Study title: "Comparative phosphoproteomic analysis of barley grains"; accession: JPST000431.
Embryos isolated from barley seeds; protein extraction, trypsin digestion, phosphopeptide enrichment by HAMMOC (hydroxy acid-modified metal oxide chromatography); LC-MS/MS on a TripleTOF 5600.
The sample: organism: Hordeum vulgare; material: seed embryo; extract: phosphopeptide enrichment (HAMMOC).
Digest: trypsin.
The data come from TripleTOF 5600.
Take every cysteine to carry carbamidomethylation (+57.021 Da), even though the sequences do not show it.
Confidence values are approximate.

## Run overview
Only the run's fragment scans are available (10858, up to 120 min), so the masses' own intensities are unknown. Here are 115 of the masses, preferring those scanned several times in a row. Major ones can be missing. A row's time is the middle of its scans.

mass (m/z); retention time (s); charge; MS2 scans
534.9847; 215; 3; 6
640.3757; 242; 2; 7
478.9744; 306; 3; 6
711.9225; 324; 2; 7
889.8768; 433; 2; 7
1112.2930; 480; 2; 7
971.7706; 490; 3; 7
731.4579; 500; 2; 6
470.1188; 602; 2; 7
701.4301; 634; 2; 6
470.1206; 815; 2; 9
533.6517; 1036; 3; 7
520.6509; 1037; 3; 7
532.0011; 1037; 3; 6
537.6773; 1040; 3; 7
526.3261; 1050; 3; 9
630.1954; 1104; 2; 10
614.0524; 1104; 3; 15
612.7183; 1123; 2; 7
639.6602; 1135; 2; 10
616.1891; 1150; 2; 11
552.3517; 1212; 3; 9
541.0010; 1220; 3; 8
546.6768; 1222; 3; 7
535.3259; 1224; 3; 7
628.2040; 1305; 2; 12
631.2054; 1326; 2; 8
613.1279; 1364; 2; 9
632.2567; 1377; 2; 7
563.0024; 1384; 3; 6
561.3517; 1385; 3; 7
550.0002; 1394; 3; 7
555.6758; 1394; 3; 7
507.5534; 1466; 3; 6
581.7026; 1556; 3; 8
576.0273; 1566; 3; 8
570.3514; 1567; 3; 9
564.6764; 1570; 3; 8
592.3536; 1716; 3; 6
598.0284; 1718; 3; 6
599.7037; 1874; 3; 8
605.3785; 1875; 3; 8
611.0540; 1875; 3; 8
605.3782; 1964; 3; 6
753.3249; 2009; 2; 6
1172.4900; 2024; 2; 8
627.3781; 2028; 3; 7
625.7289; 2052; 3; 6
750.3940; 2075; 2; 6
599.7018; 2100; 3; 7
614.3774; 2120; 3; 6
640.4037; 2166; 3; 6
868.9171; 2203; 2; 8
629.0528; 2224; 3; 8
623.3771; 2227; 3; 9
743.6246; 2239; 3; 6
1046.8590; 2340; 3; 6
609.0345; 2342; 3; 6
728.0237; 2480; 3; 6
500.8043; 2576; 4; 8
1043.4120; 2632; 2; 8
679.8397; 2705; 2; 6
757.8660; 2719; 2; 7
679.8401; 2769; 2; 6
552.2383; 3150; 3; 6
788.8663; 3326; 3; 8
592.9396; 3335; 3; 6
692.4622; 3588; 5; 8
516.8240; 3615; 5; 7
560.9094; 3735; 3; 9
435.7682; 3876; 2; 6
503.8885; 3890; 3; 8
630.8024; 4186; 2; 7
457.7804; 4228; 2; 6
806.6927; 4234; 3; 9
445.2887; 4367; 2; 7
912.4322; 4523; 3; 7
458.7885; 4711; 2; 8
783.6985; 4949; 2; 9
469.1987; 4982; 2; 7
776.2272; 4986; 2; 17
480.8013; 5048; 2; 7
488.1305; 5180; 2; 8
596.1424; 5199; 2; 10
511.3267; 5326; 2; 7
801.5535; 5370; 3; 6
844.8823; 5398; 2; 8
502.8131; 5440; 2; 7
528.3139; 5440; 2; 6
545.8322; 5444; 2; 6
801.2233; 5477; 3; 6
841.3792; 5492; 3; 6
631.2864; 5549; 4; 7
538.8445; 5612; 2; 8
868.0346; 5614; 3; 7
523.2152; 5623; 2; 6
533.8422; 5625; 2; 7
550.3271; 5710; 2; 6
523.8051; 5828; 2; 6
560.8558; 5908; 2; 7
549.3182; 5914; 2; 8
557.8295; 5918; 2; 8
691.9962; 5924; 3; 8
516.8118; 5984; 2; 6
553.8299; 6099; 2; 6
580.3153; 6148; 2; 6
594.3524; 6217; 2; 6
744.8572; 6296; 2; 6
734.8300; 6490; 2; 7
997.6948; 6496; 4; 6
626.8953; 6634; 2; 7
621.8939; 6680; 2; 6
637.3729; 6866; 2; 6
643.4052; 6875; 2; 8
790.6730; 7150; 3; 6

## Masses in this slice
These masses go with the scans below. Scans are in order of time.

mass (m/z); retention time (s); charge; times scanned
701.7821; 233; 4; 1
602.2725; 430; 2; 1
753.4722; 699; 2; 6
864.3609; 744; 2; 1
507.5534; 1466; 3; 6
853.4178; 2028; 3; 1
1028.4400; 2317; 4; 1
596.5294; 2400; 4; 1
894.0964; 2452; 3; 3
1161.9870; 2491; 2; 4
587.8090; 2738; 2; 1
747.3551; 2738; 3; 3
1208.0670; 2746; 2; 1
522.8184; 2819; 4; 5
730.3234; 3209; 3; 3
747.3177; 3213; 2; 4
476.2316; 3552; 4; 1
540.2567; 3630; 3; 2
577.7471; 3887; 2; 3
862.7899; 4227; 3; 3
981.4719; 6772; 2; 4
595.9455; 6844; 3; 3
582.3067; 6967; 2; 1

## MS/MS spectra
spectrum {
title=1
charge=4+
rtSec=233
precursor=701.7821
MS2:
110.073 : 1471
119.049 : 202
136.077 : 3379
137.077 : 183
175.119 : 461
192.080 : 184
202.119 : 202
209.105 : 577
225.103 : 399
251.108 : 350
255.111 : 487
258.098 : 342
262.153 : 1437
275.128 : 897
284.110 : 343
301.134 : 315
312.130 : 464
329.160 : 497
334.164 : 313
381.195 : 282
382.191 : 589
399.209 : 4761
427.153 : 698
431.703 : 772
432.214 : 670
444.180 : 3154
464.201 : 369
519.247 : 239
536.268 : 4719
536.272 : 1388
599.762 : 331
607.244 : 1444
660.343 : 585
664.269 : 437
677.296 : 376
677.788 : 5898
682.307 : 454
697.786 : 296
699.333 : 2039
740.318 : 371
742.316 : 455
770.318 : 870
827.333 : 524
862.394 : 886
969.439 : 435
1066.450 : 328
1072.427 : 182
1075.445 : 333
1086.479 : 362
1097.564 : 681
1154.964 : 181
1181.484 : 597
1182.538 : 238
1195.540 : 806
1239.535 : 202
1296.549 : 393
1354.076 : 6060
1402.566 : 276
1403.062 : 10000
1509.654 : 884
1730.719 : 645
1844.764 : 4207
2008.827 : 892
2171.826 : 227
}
Interpreted peaks: y1 at 175.12 | y2 at 262.15 | y3 at 399.21 | y4 at 536.27 | y5 at 699.33 | y6 at 862.39 | y6++ at 431.70 | b3 at 329.16 | b4 at 444.18 | b5 at 607.24 | b6 at 770.32 | b7 at 827.33 | y3-H2O at 381.20 | y4-NH3 at 519.25 | y5-NH3 at 682.31 | b2-NH3 at 255.11 | b3-NH3 at 312.13 | b4-NH3 at 427.15 | b10-H3PO4 at 1066.45 | b11-H3PO4 at 1181.48 | b14-H3PO4 at 1509.65 | b17-H3PO4 at 1844.76 | a6 at 742.32 | precursor-H3PO4++++ at 677.30 | precursor++ at 1402.57 | H immonium at 110.07 | Y immonium at 136.08
Proposed peptide: DRGDYYGGS[+79.9663]LDRGDYGDYYHHSR
ID confidence: probable

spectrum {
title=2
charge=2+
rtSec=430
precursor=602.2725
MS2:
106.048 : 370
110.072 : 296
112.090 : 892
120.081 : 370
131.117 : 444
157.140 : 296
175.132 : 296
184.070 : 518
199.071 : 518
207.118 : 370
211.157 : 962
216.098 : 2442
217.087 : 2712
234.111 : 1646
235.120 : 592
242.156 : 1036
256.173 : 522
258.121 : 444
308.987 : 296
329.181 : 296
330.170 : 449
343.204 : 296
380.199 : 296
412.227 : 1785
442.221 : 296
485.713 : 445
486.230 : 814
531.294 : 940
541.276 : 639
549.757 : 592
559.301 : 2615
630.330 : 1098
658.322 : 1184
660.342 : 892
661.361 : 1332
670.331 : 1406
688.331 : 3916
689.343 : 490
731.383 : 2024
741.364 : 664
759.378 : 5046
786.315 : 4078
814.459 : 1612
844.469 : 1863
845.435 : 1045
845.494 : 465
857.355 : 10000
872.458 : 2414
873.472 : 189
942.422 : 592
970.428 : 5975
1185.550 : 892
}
Interpreted peaks: y1 at 106.05 | y2 at 234.11 | b2 at 256.17 | b3 at 343.20 | b6 at 786.32 | b7 at 857.36 | b8 at 970.43 | b8++ at 485.71 | b9++ at 549.76 | y2-H2O at 216.10 | y3-H2O at 329.18 | y3-NH3 at 330.17 | b4-H3PO4 at 412.23 | b5-H3PO4 at 559.30 | b6-H3PO4 at 688.33 | b7-H3PO4 at 759.38 | b7-H3PO4++ at 380.20 | b8-H3PO4 at 872.46 | F immonium at 120.08
Proposed peptide: RVSS[+79.9663]FEALQS
ID confidence: probable
Close rivals: RVS[+79.9663]SFEALQS - outside chance

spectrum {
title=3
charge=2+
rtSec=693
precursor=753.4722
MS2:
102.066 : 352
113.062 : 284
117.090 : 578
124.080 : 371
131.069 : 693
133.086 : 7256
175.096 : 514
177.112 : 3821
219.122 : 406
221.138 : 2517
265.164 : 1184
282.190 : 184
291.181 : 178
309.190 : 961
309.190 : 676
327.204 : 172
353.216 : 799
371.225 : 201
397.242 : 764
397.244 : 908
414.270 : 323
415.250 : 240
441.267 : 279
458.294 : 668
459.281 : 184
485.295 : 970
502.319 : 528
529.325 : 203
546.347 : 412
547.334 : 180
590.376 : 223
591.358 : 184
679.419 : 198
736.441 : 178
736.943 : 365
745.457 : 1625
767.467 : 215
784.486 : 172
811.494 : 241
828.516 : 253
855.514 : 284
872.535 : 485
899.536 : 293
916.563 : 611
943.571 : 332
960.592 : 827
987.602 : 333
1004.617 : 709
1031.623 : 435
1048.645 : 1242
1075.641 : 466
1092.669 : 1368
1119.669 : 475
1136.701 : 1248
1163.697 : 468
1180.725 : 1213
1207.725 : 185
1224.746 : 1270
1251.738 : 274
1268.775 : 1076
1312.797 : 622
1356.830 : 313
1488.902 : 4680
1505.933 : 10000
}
Interpreted peaks: no ion series assigned
Proposed peptide: no peptide assigned

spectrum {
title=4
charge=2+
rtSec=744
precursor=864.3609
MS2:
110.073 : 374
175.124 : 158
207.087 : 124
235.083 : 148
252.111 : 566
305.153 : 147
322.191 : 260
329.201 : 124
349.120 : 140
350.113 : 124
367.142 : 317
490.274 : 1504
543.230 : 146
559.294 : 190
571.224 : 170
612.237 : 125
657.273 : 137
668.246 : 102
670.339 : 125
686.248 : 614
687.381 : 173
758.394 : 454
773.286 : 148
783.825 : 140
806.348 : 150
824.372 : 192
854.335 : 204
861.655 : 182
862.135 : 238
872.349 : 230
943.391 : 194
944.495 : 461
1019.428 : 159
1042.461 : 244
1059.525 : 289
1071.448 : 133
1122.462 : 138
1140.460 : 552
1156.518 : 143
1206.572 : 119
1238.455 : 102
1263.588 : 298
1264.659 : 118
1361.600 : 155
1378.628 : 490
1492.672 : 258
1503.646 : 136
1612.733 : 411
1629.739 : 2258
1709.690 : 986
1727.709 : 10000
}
Interpreted peaks: y2 at 322.19 | y4 at 490.27 | y5 at 657.27 | y9 at 1042.46 | y12 at 1361.60 | b2 at 252.11 | b3 at 367.14 | b5 at 571.22 | b6 at 686.25 | b7 at 773.29 | b8 at 872.35 | b9 at 943.39 | b10 at 1071.45 | b11 at 1238.46 | b12++ at 668.25 | y5-H3PO4 at 559.29 | y7-H3PO4 at 758.39 | y9-H3PO4 at 944.50 | y10-H3PO4 at 1059.53 | y11-H3PO4 at 1206.57 | y12-H3PO4 at 1263.59 | y13-H3PO4 at 1378.63 | y14-H3PO4 at 1492.67 | b2-NH3 at 235.08 | b3-H2O at 349.12 | b3-NH3 at 350.11 | b8-H2O at 854.34 | b11-H3PO4 at 1140.46 | a5 at 543.23 | precursor at 1727.71 | H immonium at 110.07
Proposed peptide: HNDGFDSVAQS[+79.9663]PAFR
ID confidence: secure

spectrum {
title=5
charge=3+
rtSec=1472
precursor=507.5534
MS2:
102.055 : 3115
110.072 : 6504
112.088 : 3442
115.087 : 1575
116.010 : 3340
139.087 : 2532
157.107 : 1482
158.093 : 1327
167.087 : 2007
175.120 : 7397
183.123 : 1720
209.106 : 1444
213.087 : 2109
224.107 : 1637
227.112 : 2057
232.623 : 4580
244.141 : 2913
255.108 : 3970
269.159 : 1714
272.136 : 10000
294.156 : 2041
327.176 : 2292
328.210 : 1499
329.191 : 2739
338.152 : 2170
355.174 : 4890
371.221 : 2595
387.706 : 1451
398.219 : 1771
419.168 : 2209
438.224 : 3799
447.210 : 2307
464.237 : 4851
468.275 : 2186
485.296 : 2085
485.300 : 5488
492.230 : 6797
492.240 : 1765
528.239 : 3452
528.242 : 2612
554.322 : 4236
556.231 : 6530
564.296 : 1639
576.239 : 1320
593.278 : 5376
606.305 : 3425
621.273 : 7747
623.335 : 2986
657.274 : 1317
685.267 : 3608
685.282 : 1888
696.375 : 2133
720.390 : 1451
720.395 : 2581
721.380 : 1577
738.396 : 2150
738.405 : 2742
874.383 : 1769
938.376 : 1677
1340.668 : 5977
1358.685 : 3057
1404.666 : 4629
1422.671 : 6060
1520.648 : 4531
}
Interpreted peaks: y1 at 175.12 | y4 at 485.30 | b2 at 272.14 | b3 at 419.17 | b4 at 556.23 | b5 at 685.27 | y1-NH3 at 158.09 | y3-NH3 at 371.22 | y4-NH3 at 468.28 | y5-H3PO4 at 554.32 | y7-H3PO4 at 738.41 | b2-NH3 at 255.11 | b3-CH4SO at 355.17 | b4-CH4SO at 492.23 | b5-CH4SO at 621.27 | b8-H3PO4 at 938.38 | a2 at 244.14 | a4 at 528.24 | a5 at 657.27 | precursor at 1520.65 | E immonium at 102.06 | H immonium at 110.07 | R-NH3 immonium at 112.09
Proposed peptide: RDM[+15.9949]HEPSS[+79.9663]PGRR
ID confidence: favoured
Close rivals: RDM[+15.9949]HEPS[+79.9663]SPGRR - outside chance

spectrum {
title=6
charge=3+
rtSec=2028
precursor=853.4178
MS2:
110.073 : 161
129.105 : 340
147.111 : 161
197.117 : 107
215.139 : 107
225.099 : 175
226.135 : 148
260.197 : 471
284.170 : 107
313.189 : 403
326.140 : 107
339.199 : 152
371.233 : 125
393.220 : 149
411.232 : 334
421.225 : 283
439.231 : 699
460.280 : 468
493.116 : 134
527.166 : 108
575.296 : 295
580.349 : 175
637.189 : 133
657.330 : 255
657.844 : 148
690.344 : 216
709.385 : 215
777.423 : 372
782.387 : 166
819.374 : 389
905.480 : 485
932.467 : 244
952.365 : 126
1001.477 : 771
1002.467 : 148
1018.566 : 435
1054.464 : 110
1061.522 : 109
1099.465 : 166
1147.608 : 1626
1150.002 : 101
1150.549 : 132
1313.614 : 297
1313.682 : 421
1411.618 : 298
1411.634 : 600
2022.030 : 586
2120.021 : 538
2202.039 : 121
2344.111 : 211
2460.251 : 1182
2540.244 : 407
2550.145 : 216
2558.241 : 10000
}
Interpreted peaks: y1 at 147.11 | y2 at 260.20 | y4 at 460.28 | y5 at 575.30 | y6 at 690.34 | y7 at 819.37 | y8 at 932.47 | y9 at 1099.47 | y12 at 1411.63 | y18 at 2120.02 | y20 at 2344.11 | b2 at 215.14 | b4 at 439.23 | b7 at 777.42 | b8 at 905.48 | b9 at 1018.57 | b10 at 1147.61 | y3-H2O at 371.23 | y9-H3PO4 at 1001.48 | y12-H3PO4++ at 657.33 | y18-H3PO4 at 2022.03 | b4-H2O at 421.23 | b12-H2O at 1313.68 | b12-NH3++ at 657.84 | a4 at 411.23 | precursor at 2558.24 | int. PSK at 313.19 | int. PLQQL at 580.35 | int. PLQQLE at 709.39 | H immonium at 110.07
Proposed peptide: ITSHPLQQLEPSKS[+79.9663]IEDDAEIK
ID confidence: probable

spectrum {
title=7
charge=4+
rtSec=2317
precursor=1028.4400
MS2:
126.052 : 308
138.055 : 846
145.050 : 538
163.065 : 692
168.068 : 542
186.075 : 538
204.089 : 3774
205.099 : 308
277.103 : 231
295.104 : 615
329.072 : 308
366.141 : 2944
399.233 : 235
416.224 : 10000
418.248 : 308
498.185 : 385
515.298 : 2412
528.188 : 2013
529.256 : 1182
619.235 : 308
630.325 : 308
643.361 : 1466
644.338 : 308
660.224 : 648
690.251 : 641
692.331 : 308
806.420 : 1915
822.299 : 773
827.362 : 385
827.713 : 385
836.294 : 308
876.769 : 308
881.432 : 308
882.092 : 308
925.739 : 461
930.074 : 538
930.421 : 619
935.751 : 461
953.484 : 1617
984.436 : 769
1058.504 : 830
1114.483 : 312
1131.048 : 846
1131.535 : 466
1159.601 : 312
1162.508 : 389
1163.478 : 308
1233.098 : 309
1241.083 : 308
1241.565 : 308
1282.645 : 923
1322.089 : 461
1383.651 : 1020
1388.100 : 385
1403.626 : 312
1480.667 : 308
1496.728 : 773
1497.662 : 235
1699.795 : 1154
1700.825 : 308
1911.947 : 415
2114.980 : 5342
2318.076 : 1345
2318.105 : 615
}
Interpreted peaks: y4 at 416.22 | y5 at 515.30 | y6 at 643.36 | y7 at 806.42 | y8 at 953.48 | y13 at 1383.65 | y13++ at 692.33 | b5 at 529.26 | b14 at 1496.73 | oxonium HexNAc fragment at 138.06 | oxonium HexNAc-2H2O at 168.07 | oxonium HexNAc-H2O at 186.08 | oxonium HexNAc at 204.09 | oxonium HexHexNAc at 366.14 | oxonium Hex2HexNAc at 528.19 | Y0 at 1911.95 | Y1 at 2114.98 | Y2 at 2318.08
Proposed peptide: DSVNITGSNAFYQVPSGR with an N-glycan of about 2199 Da, composition not settled
ID confidence: probable

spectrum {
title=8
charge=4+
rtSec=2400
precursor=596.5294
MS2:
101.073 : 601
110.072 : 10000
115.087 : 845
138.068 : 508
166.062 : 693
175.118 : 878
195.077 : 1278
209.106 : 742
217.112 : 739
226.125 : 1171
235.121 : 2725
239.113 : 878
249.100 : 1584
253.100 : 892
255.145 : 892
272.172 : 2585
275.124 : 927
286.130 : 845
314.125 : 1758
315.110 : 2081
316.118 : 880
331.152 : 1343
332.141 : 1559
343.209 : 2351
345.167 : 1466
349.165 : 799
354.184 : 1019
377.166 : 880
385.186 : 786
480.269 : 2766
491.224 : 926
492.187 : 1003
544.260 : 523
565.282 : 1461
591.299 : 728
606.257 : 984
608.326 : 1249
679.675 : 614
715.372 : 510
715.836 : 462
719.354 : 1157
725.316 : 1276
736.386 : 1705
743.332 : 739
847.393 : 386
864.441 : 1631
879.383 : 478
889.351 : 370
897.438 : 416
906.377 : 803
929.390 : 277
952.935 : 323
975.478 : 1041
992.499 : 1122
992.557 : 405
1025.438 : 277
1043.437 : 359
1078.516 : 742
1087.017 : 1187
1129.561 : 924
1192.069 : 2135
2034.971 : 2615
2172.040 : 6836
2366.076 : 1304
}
Interpreted peaks: y1 at 175.12 | y2 at 272.17 | y3 at 343.21 | y4 at 480.27 | y5 at 608.33 | y6 at 736.39 | y7 at 864.44 | y8 at 992.50 | y9 at 1129.56 | y9++ at 565.28 | y16 at 2034.97 | y17 at 2172.04 | b3 at 349.17 | y2-NH3 at 255.15 | y5-NH3 at 591.30 | y6-NH3 at 719.35 | y8-NH3 at 975.48 | b2-NH3 at 195.08 | b3-H2O at 331.15 | b3-NH3 at 332.14 | b14-H2O++ at 879.38 | int. PH at 235.12 | int. HH at 275.12 | int. QQQ at 385.19 | H immonium at 110.07
Proposed peptide: NPHPQQHDYHHQQQQHAPR
ID confidence: secure

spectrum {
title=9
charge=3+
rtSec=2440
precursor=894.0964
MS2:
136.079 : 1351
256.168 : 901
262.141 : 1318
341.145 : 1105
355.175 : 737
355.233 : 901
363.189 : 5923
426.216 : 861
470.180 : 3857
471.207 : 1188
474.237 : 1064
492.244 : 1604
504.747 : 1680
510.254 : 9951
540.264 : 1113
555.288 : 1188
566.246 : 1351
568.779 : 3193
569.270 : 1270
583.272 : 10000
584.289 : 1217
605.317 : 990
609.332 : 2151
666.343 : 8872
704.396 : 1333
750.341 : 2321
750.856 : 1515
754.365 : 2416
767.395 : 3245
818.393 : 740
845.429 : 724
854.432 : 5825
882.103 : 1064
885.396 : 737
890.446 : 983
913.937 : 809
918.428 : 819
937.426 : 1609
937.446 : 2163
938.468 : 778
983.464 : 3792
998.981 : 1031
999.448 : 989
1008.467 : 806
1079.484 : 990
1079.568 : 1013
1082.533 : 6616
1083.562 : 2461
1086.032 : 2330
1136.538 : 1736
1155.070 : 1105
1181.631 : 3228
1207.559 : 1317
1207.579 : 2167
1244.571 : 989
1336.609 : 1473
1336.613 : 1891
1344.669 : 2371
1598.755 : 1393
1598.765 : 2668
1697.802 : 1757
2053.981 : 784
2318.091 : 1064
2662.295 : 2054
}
Interpreted peaks: y2 at 262.14 | y3 at 363.19 | y4 at 510.25 | y5 at 609.33 | y6 at 666.34 | y7 at 767.40 | y8 at 854.43 | y9 at 983.46 | y9++ at 492.24 | y10 at 1082.53 | y12 at 1344.67 | b3 at 341.15 | b4 at 470.18 | b5 at 583.27 | b8 at 937.45 | b9 at 1008.47 | b11 at 1136.54 | b12 at 1207.58 | b13 at 1336.61 | b15 at 1598.76 | b16 at 1697.80 | b22 at 2318.09 | b5-NH3 at 566.25 | b20-H2O at 2053.98 | int. PWA at 355.18 | int. PWAA at 426.22
Proposed peptide: NPEEIPWAAAGAEYVVESTGVFTDK
ID confidence: secure

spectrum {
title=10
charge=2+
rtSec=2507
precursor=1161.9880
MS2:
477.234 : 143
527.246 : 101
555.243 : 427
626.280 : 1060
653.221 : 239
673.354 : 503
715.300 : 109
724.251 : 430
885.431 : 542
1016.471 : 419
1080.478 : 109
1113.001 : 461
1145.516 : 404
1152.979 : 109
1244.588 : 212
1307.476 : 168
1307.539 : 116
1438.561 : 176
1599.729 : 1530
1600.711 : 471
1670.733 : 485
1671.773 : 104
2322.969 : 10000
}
Interpreted peaks: y4 at 477.23 | y6 at 673.35 | y8 at 885.43 | y9 at 1016.47 | y10 at 1145.52 | y11 at 1244.59 | y14 at 1599.73 | y15 at 1670.73 | b6 at 653.22 | b7 at 724.25 | b13 at 1438.56 | b6-H3PO4 at 555.24 | b7-H3PO4 at 626.28 | b11-H3PO4 at 1080.48 | precursor-H3PO4++ at 1113.00 | precursor-H2O++ at 1152.98 | precursor at 2322.97 | int. PVSEN at 527.25 | int. PEEVEM at 715.30
Proposed peptide: AAES[+79.9663]DVAPEEVEMPDPVSENK
ID confidence: probable

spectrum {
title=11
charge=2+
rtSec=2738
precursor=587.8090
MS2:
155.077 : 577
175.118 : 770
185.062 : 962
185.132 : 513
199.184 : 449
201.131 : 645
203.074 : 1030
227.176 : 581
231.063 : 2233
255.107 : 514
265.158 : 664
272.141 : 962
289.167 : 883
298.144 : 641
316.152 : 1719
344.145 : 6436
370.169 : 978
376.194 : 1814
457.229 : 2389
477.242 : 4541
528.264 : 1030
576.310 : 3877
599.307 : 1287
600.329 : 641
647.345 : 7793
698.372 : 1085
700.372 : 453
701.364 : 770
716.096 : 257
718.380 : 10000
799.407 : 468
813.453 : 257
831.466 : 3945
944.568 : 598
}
Interpreted peaks: y1 at 175.12 | y2 at 289.17 | y3 at 376.19 | y4 at 477.24 | y5 at 576.31 | y6 at 647.35 | y7 at 718.38 | y8 at 831.47 | y9 at 944.57 | b2 at 231.06 | b3 at 344.15 | b4 at 457.23 | b5 at 528.26 | b6 at 599.31 | b7 at 698.37 | b8 at 799.41 | y2-NH3 at 272.14 | y7-H2O at 700.37 | y7-NH3 at 701.36 | y8-H2O at 813.45 | a3 at 316.15 | int. LL at 227.18
Proposed peptide: DDLLAAVTSNR
ID confidence: secure

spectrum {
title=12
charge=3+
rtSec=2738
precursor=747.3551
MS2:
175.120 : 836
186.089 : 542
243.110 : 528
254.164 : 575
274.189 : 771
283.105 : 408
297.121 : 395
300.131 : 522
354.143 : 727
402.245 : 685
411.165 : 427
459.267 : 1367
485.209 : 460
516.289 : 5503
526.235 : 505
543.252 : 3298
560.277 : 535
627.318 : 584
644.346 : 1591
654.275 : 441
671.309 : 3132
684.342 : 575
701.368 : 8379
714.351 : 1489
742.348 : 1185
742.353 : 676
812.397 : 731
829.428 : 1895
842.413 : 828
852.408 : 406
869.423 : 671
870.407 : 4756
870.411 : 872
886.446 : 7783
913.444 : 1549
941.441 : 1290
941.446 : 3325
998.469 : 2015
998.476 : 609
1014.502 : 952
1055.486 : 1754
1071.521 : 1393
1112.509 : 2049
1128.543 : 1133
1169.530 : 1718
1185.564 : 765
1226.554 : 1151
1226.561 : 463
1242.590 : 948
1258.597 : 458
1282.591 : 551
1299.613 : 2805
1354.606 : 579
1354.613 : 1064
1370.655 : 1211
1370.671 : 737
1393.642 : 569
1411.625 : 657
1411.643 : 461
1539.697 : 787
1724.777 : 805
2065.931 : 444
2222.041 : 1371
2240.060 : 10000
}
Interpreted peaks: y1 at 175.12 | y2 at 274.19 | y4 at 402.25 | y5 at 459.27 | y6 at 516.29 | y7 at 644.35 | y8 at 701.37 | y9 at 829.43 | y10 at 886.45 | y11 at 1014.50 | y12 at 1071.52 | y13 at 1128.54 | y14 at 1185.56 | y15 at 1242.59 | y16 at 1299.61 | y17 at 1370.66 | b2 at 254.16 | b5 at 543.25 | b6 at 671.31 | b7 at 742.35 | b8 at 870.41 | b9 at 941.45 | b10 at 998.47 | b11 at 1055.49 | b12 at 1112.51 | b13 at 1169.53 | b14 at 1226.55 | b15 at 1354.61 | b16 at 1411.63 | b17 at 1539.70 | b19 at 1724.78 | b24 at 2065.93 | y7-NH3 at 627.32 | y8-NH3 at 684.34 | y9-NH3 at 812.40 | y10-NH3 at 869.42 | y16-NH3 at 1282.59 | y22-H2O++ at 941.44 | b6-NH3 at 654.28 | b8-H2O at 852.41 | a7 at 714.35 | a8 at 842.41 | a9 at 913.44 | precursor at 2240.06 | int. GQ at 186.09 | int. GGQ at 243.11 | int. GGGQ at 300.13
Proposed peptide: RPSSDQAQAGGGGGQGQGQGGGAVR
ID confidence: secure

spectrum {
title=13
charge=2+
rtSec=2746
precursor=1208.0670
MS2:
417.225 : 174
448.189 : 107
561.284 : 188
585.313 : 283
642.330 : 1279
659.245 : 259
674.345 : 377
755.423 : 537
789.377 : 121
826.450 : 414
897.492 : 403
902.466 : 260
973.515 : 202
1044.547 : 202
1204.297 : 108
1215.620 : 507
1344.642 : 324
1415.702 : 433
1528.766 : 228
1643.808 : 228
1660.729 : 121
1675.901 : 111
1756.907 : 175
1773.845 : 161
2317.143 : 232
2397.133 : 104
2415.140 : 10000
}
Interpreted peaks: y5 at 417.23 | y7 at 585.31 | y8 at 642.33 | y9 at 755.42 | y10 at 826.45 | y11 at 897.49 | y12 at 1044.55 | y14 at 1215.62 | y15 at 1344.64 | y16 at 1415.70 | y17 at 1528.77 | y18 at 1643.81 | y19 at 1756.91 | b5 at 659.25 | b15 at 1660.73 | b4-H3PO4 at 448.19 | b6-H3PO4 at 674.35 | b7-H3PO4 at 789.38 | b8-H3PO4 at 902.47 | b9-H3PO4 at 973.52 | precursor at 2415.14
Proposed peptide: S[+79.9663]YTNLLDLAEGNFAALGPAGGGAR
ID confidence: favoured
Close rivals: SYT[+79.9663]NLLDLAEGNFAALGPAGGGAR - outside chance

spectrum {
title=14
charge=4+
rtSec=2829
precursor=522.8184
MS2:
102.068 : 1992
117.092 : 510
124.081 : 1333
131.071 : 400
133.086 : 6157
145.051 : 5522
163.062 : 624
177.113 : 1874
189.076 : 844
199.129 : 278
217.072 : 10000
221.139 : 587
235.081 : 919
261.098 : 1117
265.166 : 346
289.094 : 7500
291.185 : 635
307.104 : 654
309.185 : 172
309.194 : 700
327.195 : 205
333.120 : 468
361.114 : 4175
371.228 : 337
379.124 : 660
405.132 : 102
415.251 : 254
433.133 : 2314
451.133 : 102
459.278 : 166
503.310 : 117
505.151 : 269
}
Interpreted peaks: no ion series assigned
Proposed peptide: no peptide assigned

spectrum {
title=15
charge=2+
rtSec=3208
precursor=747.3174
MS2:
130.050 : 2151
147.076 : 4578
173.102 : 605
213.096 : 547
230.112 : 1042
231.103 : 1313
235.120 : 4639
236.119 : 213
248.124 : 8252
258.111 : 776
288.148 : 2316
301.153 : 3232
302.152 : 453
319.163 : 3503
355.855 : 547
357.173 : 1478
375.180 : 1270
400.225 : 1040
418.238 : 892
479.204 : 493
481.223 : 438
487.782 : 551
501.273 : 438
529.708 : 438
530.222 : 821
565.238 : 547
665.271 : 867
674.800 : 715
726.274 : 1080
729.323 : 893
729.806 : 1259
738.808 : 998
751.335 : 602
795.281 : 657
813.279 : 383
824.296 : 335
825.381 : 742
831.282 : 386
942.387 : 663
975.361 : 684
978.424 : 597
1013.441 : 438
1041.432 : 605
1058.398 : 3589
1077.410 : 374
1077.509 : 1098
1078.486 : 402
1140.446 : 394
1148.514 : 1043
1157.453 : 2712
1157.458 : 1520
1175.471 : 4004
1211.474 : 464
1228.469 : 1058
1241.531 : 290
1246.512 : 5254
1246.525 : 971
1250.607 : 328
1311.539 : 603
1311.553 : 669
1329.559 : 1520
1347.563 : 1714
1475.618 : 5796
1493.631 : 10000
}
Interpreted peaks: y1 at 147.08 | y2 at 248.12 | y3 at 319.16 | b2 at 235.12 | b8 at 751.34 | b10 at 975.36 | b12 at 1175.47 | b13 at 1246.51 | b14 at 1347.56 | y1-NH3 at 130.05 | y2-H2O at 230.11 | y3-H2O at 301.15 | y4-H2O at 400.23 | y5-H2O at 501.27 | y7-NH3 at 726.27 | b3-H2O at 288.15 | b4-H2O at 375.18 | b11-H3PO4 at 978.42 | b11-H2O at 1058.40 | b11-H2O++ at 529.71 | b12-H3PO4 at 1077.51 | b12-H2O at 1157.46 | b14-H2O at 1329.56 | b14-H2O++ at 665.27 | precursor-NH3++ at 738.81 | precursor at 1493.63
Proposed peptide: HPASPSSSS[+79.9663]GTVATQ
ID confidence: uncertain
Close rivals: HPAS[+79.9663]PSSSSGTVATQ - outside chance; HPASPS[+79.9663]SSSGTVATQ - outside chance; HPASPSS[+79.9663]SSGTVATQ - outside chance

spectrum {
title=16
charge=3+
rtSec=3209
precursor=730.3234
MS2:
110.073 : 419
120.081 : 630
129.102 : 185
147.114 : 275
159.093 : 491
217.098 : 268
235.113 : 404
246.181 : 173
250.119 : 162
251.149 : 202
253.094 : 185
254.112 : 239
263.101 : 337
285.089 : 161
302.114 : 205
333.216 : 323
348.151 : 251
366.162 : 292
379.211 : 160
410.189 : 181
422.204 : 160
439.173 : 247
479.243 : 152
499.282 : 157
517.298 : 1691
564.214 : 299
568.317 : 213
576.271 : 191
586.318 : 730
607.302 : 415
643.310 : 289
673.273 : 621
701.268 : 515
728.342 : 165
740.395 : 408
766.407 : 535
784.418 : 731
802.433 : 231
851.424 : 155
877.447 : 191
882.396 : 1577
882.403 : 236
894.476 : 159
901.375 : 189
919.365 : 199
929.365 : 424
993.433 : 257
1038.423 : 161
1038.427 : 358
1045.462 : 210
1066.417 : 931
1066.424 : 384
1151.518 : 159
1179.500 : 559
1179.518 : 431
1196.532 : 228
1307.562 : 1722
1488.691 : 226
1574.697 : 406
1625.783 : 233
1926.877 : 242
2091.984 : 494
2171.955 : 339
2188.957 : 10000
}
Interpreted peaks: y1 at 147.11 | y2 at 246.18 | y3 at 333.22 | y5 at 517.30 | y8 at 882.40 | y13 at 1488.69 | y14 at 1625.78 | y16 at 1926.88 | b2 at 263.10 | b4 at 564.21 | b5 at 701.27 | b7 at 929.37 | b8 at 1066.42 | b9 at 1179.50 | b10 at 1307.56 | y1-H2O at 129.10 | y5-H2O at 499.28 | y6-H3PO4 at 586.32 | y8-H3PO4 at 784.42 | y9-NH3 at 993.43 | b13-H3PO4 at 1574.70 | a5 at 673.27 | a8 at 1038.42 | precursor at 2188.96 | int. HPM at 366.16 | int. HLQ at 379.21 | int. WDH at 439.17 | int. PMHL at 479.24 | int. PMHLQ at 607.30 | H immonium at 110.07 | F immonium at 120.08 | W immonium at 159.09
Proposed peptide: FDWDHPMHLQPTS[+79.9663]PSSVK
ID confidence: secure

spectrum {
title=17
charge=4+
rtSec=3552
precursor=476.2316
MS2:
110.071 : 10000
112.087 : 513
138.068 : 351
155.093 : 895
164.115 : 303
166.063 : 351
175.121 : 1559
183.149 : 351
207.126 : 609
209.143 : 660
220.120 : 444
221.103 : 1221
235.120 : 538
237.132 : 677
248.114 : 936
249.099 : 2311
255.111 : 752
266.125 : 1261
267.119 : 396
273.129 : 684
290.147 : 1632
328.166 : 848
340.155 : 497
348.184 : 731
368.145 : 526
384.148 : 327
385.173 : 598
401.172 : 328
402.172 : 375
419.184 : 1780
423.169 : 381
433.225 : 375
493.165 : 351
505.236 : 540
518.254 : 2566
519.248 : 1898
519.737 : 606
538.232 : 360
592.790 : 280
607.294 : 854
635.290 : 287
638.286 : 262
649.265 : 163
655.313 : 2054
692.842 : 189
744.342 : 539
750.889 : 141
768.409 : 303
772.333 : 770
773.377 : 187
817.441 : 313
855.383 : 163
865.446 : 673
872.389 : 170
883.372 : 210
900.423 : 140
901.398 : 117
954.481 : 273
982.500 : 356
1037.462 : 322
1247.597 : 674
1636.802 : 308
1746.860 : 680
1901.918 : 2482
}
Interpreted peaks: y1 at 175.12 | y2 at 290.15 | y3 at 419.18 | y4 at 518.25 | y5 at 655.31 | y5++ at 328.17 | y6 at 768.41 | y7 at 865.45 | y7++ at 433.23 | y13 at 1636.80 | b2 at 266.13 | b7 at 900.42 | b8 at 1037.46 | b10 at 1247.60 | b11++ at 692.84 | y3-H2O at 401.17 | y5-NH3 at 638.29 | y14-H2O at 1746.86 | b2-H2O at 248.11 | b2-NH3 at 249.10 | b3-H2O at 385.17 | b7-NH3 at 883.37 | b14-H2O++ at 855.38 | precursor at 1901.92 | int. PH-CO at 207.13 | int. PH at 235.12 | H immonium at 110.07 | R-NH3 immonium at 112.09
Proposed peptide: HQHEDRPHPLHVEDR
ID confidence: secure

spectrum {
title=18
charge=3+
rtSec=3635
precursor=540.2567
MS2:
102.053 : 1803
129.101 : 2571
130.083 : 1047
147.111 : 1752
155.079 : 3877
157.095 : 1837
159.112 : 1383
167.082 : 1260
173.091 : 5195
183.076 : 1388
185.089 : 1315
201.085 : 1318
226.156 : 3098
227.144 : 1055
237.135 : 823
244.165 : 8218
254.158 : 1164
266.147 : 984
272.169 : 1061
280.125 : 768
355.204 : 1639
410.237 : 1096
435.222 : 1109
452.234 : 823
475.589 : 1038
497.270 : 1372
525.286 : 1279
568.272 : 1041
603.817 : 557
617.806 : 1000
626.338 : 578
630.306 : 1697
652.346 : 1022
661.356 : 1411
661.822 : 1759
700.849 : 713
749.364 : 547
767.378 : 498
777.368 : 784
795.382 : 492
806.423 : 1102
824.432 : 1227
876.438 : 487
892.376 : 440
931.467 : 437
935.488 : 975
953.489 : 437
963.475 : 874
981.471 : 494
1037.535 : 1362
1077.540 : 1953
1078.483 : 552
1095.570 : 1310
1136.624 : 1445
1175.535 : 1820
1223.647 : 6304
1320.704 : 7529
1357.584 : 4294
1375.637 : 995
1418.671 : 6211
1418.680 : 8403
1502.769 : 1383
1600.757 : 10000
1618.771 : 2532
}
Interpreted peaks: y1 at 147.11 | y2 at 244.17 | y8 at 1078.48 | y9++ at 568.27 | y10++ at 617.81 | y12 at 1418.68 | b2 at 201.09 | y1-H2O at 129.10 | y2-H2O at 226.16 | y3-H2O at 355.20 | y7-H3PO4 at 824.43 | y9-H3PO4 at 1037.54 | y10-H3PO4 at 1136.62 | y11-H3PO4 at 1223.65 | y12-H3PO4 at 1320.70 | y12-H2O++ at 700.85 | b2-H2O at 183.08 | b3-H2O at 280.13 | b12-H2O at 1357.58 | a1 at 102.05 | a2 at 173.09 | int. VG at 157.10
Proposed peptide: EAPSVGRPRS[+79.9663]EEPK
ID confidence: secure

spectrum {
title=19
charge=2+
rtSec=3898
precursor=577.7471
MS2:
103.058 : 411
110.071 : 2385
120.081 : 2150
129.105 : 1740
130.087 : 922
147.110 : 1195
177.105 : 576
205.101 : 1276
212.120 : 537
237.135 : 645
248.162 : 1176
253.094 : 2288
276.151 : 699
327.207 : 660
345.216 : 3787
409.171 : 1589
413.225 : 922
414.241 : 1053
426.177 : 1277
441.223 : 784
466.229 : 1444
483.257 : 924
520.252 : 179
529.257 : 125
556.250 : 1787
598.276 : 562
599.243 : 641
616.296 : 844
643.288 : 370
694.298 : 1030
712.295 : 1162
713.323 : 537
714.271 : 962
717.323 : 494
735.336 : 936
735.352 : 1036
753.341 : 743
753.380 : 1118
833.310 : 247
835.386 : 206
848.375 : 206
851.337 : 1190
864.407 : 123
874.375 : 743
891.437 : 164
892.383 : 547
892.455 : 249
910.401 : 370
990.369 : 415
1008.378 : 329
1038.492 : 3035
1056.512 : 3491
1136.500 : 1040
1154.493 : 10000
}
Interpreted peaks: y1 at 147.11 | y2 at 248.16 | y3 at 345.22 | y5 at 599.24 | y6 at 714.27 | y7 at 851.34 | b2 at 205.10 | b4 at 441.22 | b5 at 556.25 | b6 at 643.29 | b9 at 1008.38 | y1-NH3 at 130.09 | y3-H2O at 327.21 | y4-H3PO4 at 414.24 | y6-H3PO4 at 616.30 | y7-H3PO4 at 753.34 | y7-H2O at 833.31 | b7-H3PO4 at 712.30 | b9-H3PO4 at 910.40 | b9-H2O at 990.37 | a2 at 177.11 | precursor at 1154.49 | H immonium at 110.07 | F immonium at 120.08
Proposed peptide: FGVHDSS[+79.9663]PTK
ID confidence: secure

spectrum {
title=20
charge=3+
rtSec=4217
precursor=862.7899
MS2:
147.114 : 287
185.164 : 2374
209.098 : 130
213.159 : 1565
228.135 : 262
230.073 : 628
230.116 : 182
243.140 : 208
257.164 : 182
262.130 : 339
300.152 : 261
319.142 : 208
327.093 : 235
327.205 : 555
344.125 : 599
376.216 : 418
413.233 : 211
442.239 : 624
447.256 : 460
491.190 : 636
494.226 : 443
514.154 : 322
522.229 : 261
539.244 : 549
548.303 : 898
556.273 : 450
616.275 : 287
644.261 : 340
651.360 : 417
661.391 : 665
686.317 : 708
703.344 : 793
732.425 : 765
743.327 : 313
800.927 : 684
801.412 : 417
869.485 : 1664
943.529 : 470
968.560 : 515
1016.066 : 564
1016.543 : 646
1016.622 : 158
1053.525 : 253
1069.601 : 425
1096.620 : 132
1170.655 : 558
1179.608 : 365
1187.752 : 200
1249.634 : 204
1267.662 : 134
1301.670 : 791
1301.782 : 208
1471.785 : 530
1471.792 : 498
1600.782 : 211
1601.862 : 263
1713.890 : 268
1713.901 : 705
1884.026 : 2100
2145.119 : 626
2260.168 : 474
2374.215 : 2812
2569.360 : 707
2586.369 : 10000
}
Interpreted peaks: y1 at 147.11 | y3 at 376.22 | y4 at 447.26 | y5 at 548.30 | y6 at 661.39 | y7 at 732.43 | y8 at 869.49 | y9 at 968.56 | y10 at 1069.60 | y11 at 1170.66 | y12 at 1301.67 | y12++ at 651.36 | y14 at 1471.79 | y15++ at 800.93 | y16 at 1713.90 | y18 at 1884.03 | y19++ at 1016.07 | y20 at 2145.12 | y21 at 2260.17 | y22 at 2374.22 | b2 at 213.16 | b3 at 327.21 | b5 at 556.27 | b6 at 703.34 | y2-H2O at 257.16 | b5-NH3 at 539.24 | b6-NH3 at 686.32 | b7-NH3 at 743.33 | b12-H2O at 1267.66 | b15-H2O at 1600.78 | a2 at 185.16 | precursor at 2586.37 | int. IN at 228.14 | int. TQ at 230.12 | int. NFG at 319.14 | int. NDNF at 491.19
Proposed peptide: VINDNFGIIEGLMTTVHAITATQK
ID confidence: secure

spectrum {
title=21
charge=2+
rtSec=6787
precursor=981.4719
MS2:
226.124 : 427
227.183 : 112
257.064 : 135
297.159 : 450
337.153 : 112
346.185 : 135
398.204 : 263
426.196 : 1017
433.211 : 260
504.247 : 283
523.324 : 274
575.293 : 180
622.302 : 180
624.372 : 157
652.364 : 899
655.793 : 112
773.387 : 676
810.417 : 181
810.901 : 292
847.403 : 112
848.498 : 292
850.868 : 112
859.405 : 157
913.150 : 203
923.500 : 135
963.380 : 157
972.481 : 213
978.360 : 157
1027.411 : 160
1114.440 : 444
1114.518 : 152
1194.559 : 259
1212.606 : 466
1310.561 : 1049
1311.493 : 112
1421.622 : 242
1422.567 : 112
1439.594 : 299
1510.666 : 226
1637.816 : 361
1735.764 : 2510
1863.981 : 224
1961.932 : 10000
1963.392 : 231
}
Interpreted peaks: y3 at 346.19 | y4 at 433.21 | y5 at 504.25 | y6 at 575.29 | y8 at 773.39 | y10 at 1027.41 | y11 at 1114.44 | y13 at 1310.56 | y13++ at 655.79 | y14 at 1439.59 | y15 at 1510.67 | y17 at 1735.76 | b5 at 523.32 | b6 at 652.36 | b8 at 848.50 | y13-H3PO4 at 1212.61 | y14-H2O at 1421.62 | y14-NH3 at 1422.57 | y17-H3PO4 at 1637.82 | a6 at 624.37 | precursor-H2O++ at 972.48 | precursor at 1961.93 | int. PQAE at 426.20
Proposed peptide: ILPQAEPVSSS[+79.9663]PTAASGNR
ID confidence: favoured
Close rivals: ILPQAEPVSS[+79.9663]SPTAASGNR - outside chance

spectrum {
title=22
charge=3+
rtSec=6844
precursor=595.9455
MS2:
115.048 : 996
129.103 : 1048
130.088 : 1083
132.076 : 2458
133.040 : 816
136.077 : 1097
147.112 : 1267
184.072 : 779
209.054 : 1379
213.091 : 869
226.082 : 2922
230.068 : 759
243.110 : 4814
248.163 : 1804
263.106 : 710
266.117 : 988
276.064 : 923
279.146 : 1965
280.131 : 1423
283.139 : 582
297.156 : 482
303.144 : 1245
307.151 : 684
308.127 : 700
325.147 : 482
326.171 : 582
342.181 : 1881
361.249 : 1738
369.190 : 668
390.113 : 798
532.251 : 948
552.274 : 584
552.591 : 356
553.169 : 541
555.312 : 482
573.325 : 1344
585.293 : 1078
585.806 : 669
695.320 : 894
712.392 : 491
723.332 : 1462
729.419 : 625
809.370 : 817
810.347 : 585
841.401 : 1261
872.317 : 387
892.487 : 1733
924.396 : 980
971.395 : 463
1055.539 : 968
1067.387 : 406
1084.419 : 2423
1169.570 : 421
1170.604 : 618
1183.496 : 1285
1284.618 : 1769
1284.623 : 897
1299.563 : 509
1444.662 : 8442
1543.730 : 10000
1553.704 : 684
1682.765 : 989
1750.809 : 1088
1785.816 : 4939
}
Interpreted peaks: y1 at 147.11 | y2 at 248.16 | y3 at 361.25 | y5 at 573.33 | y6 at 729.42 | y7 at 892.49 | y8 at 1055.54 | y9++ at 585.29 | y10 at 1284.62 | y11 at 1444.66 | y12 at 1543.73 | b2 at 243.11 | b3 at 342.18 | y1-H2O at 129.10 | y1-NH3 at 130.09 | y5-H2O at 555.31 | y6-NH3 at 712.39 | b2-NH3 at 226.08 | b3-NH3 at 325.15 | precursor at 1785.82 | int. CD at 276.06 | int. PDL at 326.17 | int. RPD at 369.19 | int. YRPD at 532.25 | int. CDNY at 553.17 | Y immonium at 136.08
Proposed peptide: NQVCDNYYRPDLTK
ID confidence: secure

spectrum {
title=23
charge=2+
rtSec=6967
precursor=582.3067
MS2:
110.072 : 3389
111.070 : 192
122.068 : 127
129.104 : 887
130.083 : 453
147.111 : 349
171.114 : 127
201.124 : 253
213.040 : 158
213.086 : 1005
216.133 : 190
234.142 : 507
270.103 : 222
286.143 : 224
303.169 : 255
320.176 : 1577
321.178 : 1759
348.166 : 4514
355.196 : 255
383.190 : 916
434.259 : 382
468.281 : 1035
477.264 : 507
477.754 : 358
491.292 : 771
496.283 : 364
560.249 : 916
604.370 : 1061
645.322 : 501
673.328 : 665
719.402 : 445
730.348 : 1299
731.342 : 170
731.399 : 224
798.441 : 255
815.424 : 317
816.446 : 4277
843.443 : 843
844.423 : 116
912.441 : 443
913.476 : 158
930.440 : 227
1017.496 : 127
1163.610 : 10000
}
Interpreted peaks: y1 at 147.11 | y2 at 234.14 | y3 at 321.18 | y4 at 434.26 | y6 at 604.37 | y7 at 719.40 | y8 at 816.45 | y9++ at 477.26 | b3 at 348.17 | b5 at 560.25 | b6 at 673.33 | b7 at 730.35 | b8 at 843.44 | b10 at 1017.50 | y2-H2O at 216.13 | y3-H2O at 303.17 | y8-H2O at 798.44 | b9-H2O at 912.44 | a3 at 320.18 | precursor at 1163.61 | int. IG at 171.11 | int. IS at 201.12 | int. PD at 213.09 | int. PDIG at 383.19 | H immonium at 110.07
Proposed peptide: [-17.0265]-QVHPDIGISSK
ID confidence: secure

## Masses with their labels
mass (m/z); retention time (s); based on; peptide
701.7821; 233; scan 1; DRGDYYGGS[+79.9663]LDRGDYGDYYHHSR
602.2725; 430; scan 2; RVSS[+79.9663]FEALQS (site uncertain)
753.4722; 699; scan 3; probably an ethoxylated polymer, one of a series 44.026 Da apart in neutral mass
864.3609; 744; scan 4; HNDGFDSVAQS[+79.9663]PAFR
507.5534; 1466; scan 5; RDM[+15.9949]HEPSS[+79.9663]PGRR (site uncertain)
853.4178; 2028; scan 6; ITSHPLQQLEPSKS[+79.9663]IEDDAEIK
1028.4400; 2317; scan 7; DSVNITGSNAFYQVPSGR carrying about 2199 Da of N-glycan of unsettled composition
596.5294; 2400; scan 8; NPHPQQHDYHHQQQQHAPR
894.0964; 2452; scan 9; NPEEIPWAAAGAEYVVESTGVFTDK
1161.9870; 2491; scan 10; AAES[+79.9663]DVAPEEVEMPDPVSENK
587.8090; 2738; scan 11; DDLLAAVTSNR
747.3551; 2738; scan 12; RPSSDQAQAGGGGGQGQGQGGGAVR
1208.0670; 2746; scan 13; S[+79.9663]YTNLLDLAEGNFAALGPAGGGAR (site uncertain)
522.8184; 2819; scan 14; unassigned
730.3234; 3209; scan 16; FDWDHPMHLQPTS[+79.9663]PSSVK
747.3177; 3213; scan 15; HPASPSSSS[+79.9663]GTVATQ (site uncertain)
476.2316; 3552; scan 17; HQHEDRPHPLHVEDR
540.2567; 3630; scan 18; EAPSVGRPRS[+79.9663]EEPK
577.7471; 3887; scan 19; FGVHDSS[+79.9663]PTK
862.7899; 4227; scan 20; VINDNFGIIEGLMTTVHAITATQK
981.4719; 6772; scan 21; ILPQAEPVSSS[+79.9663]PTAASGNR (site uncertain)
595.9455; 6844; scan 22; NQVCDNYYRPDLTK
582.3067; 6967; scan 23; [-17.0265]-QVHPDIGISSK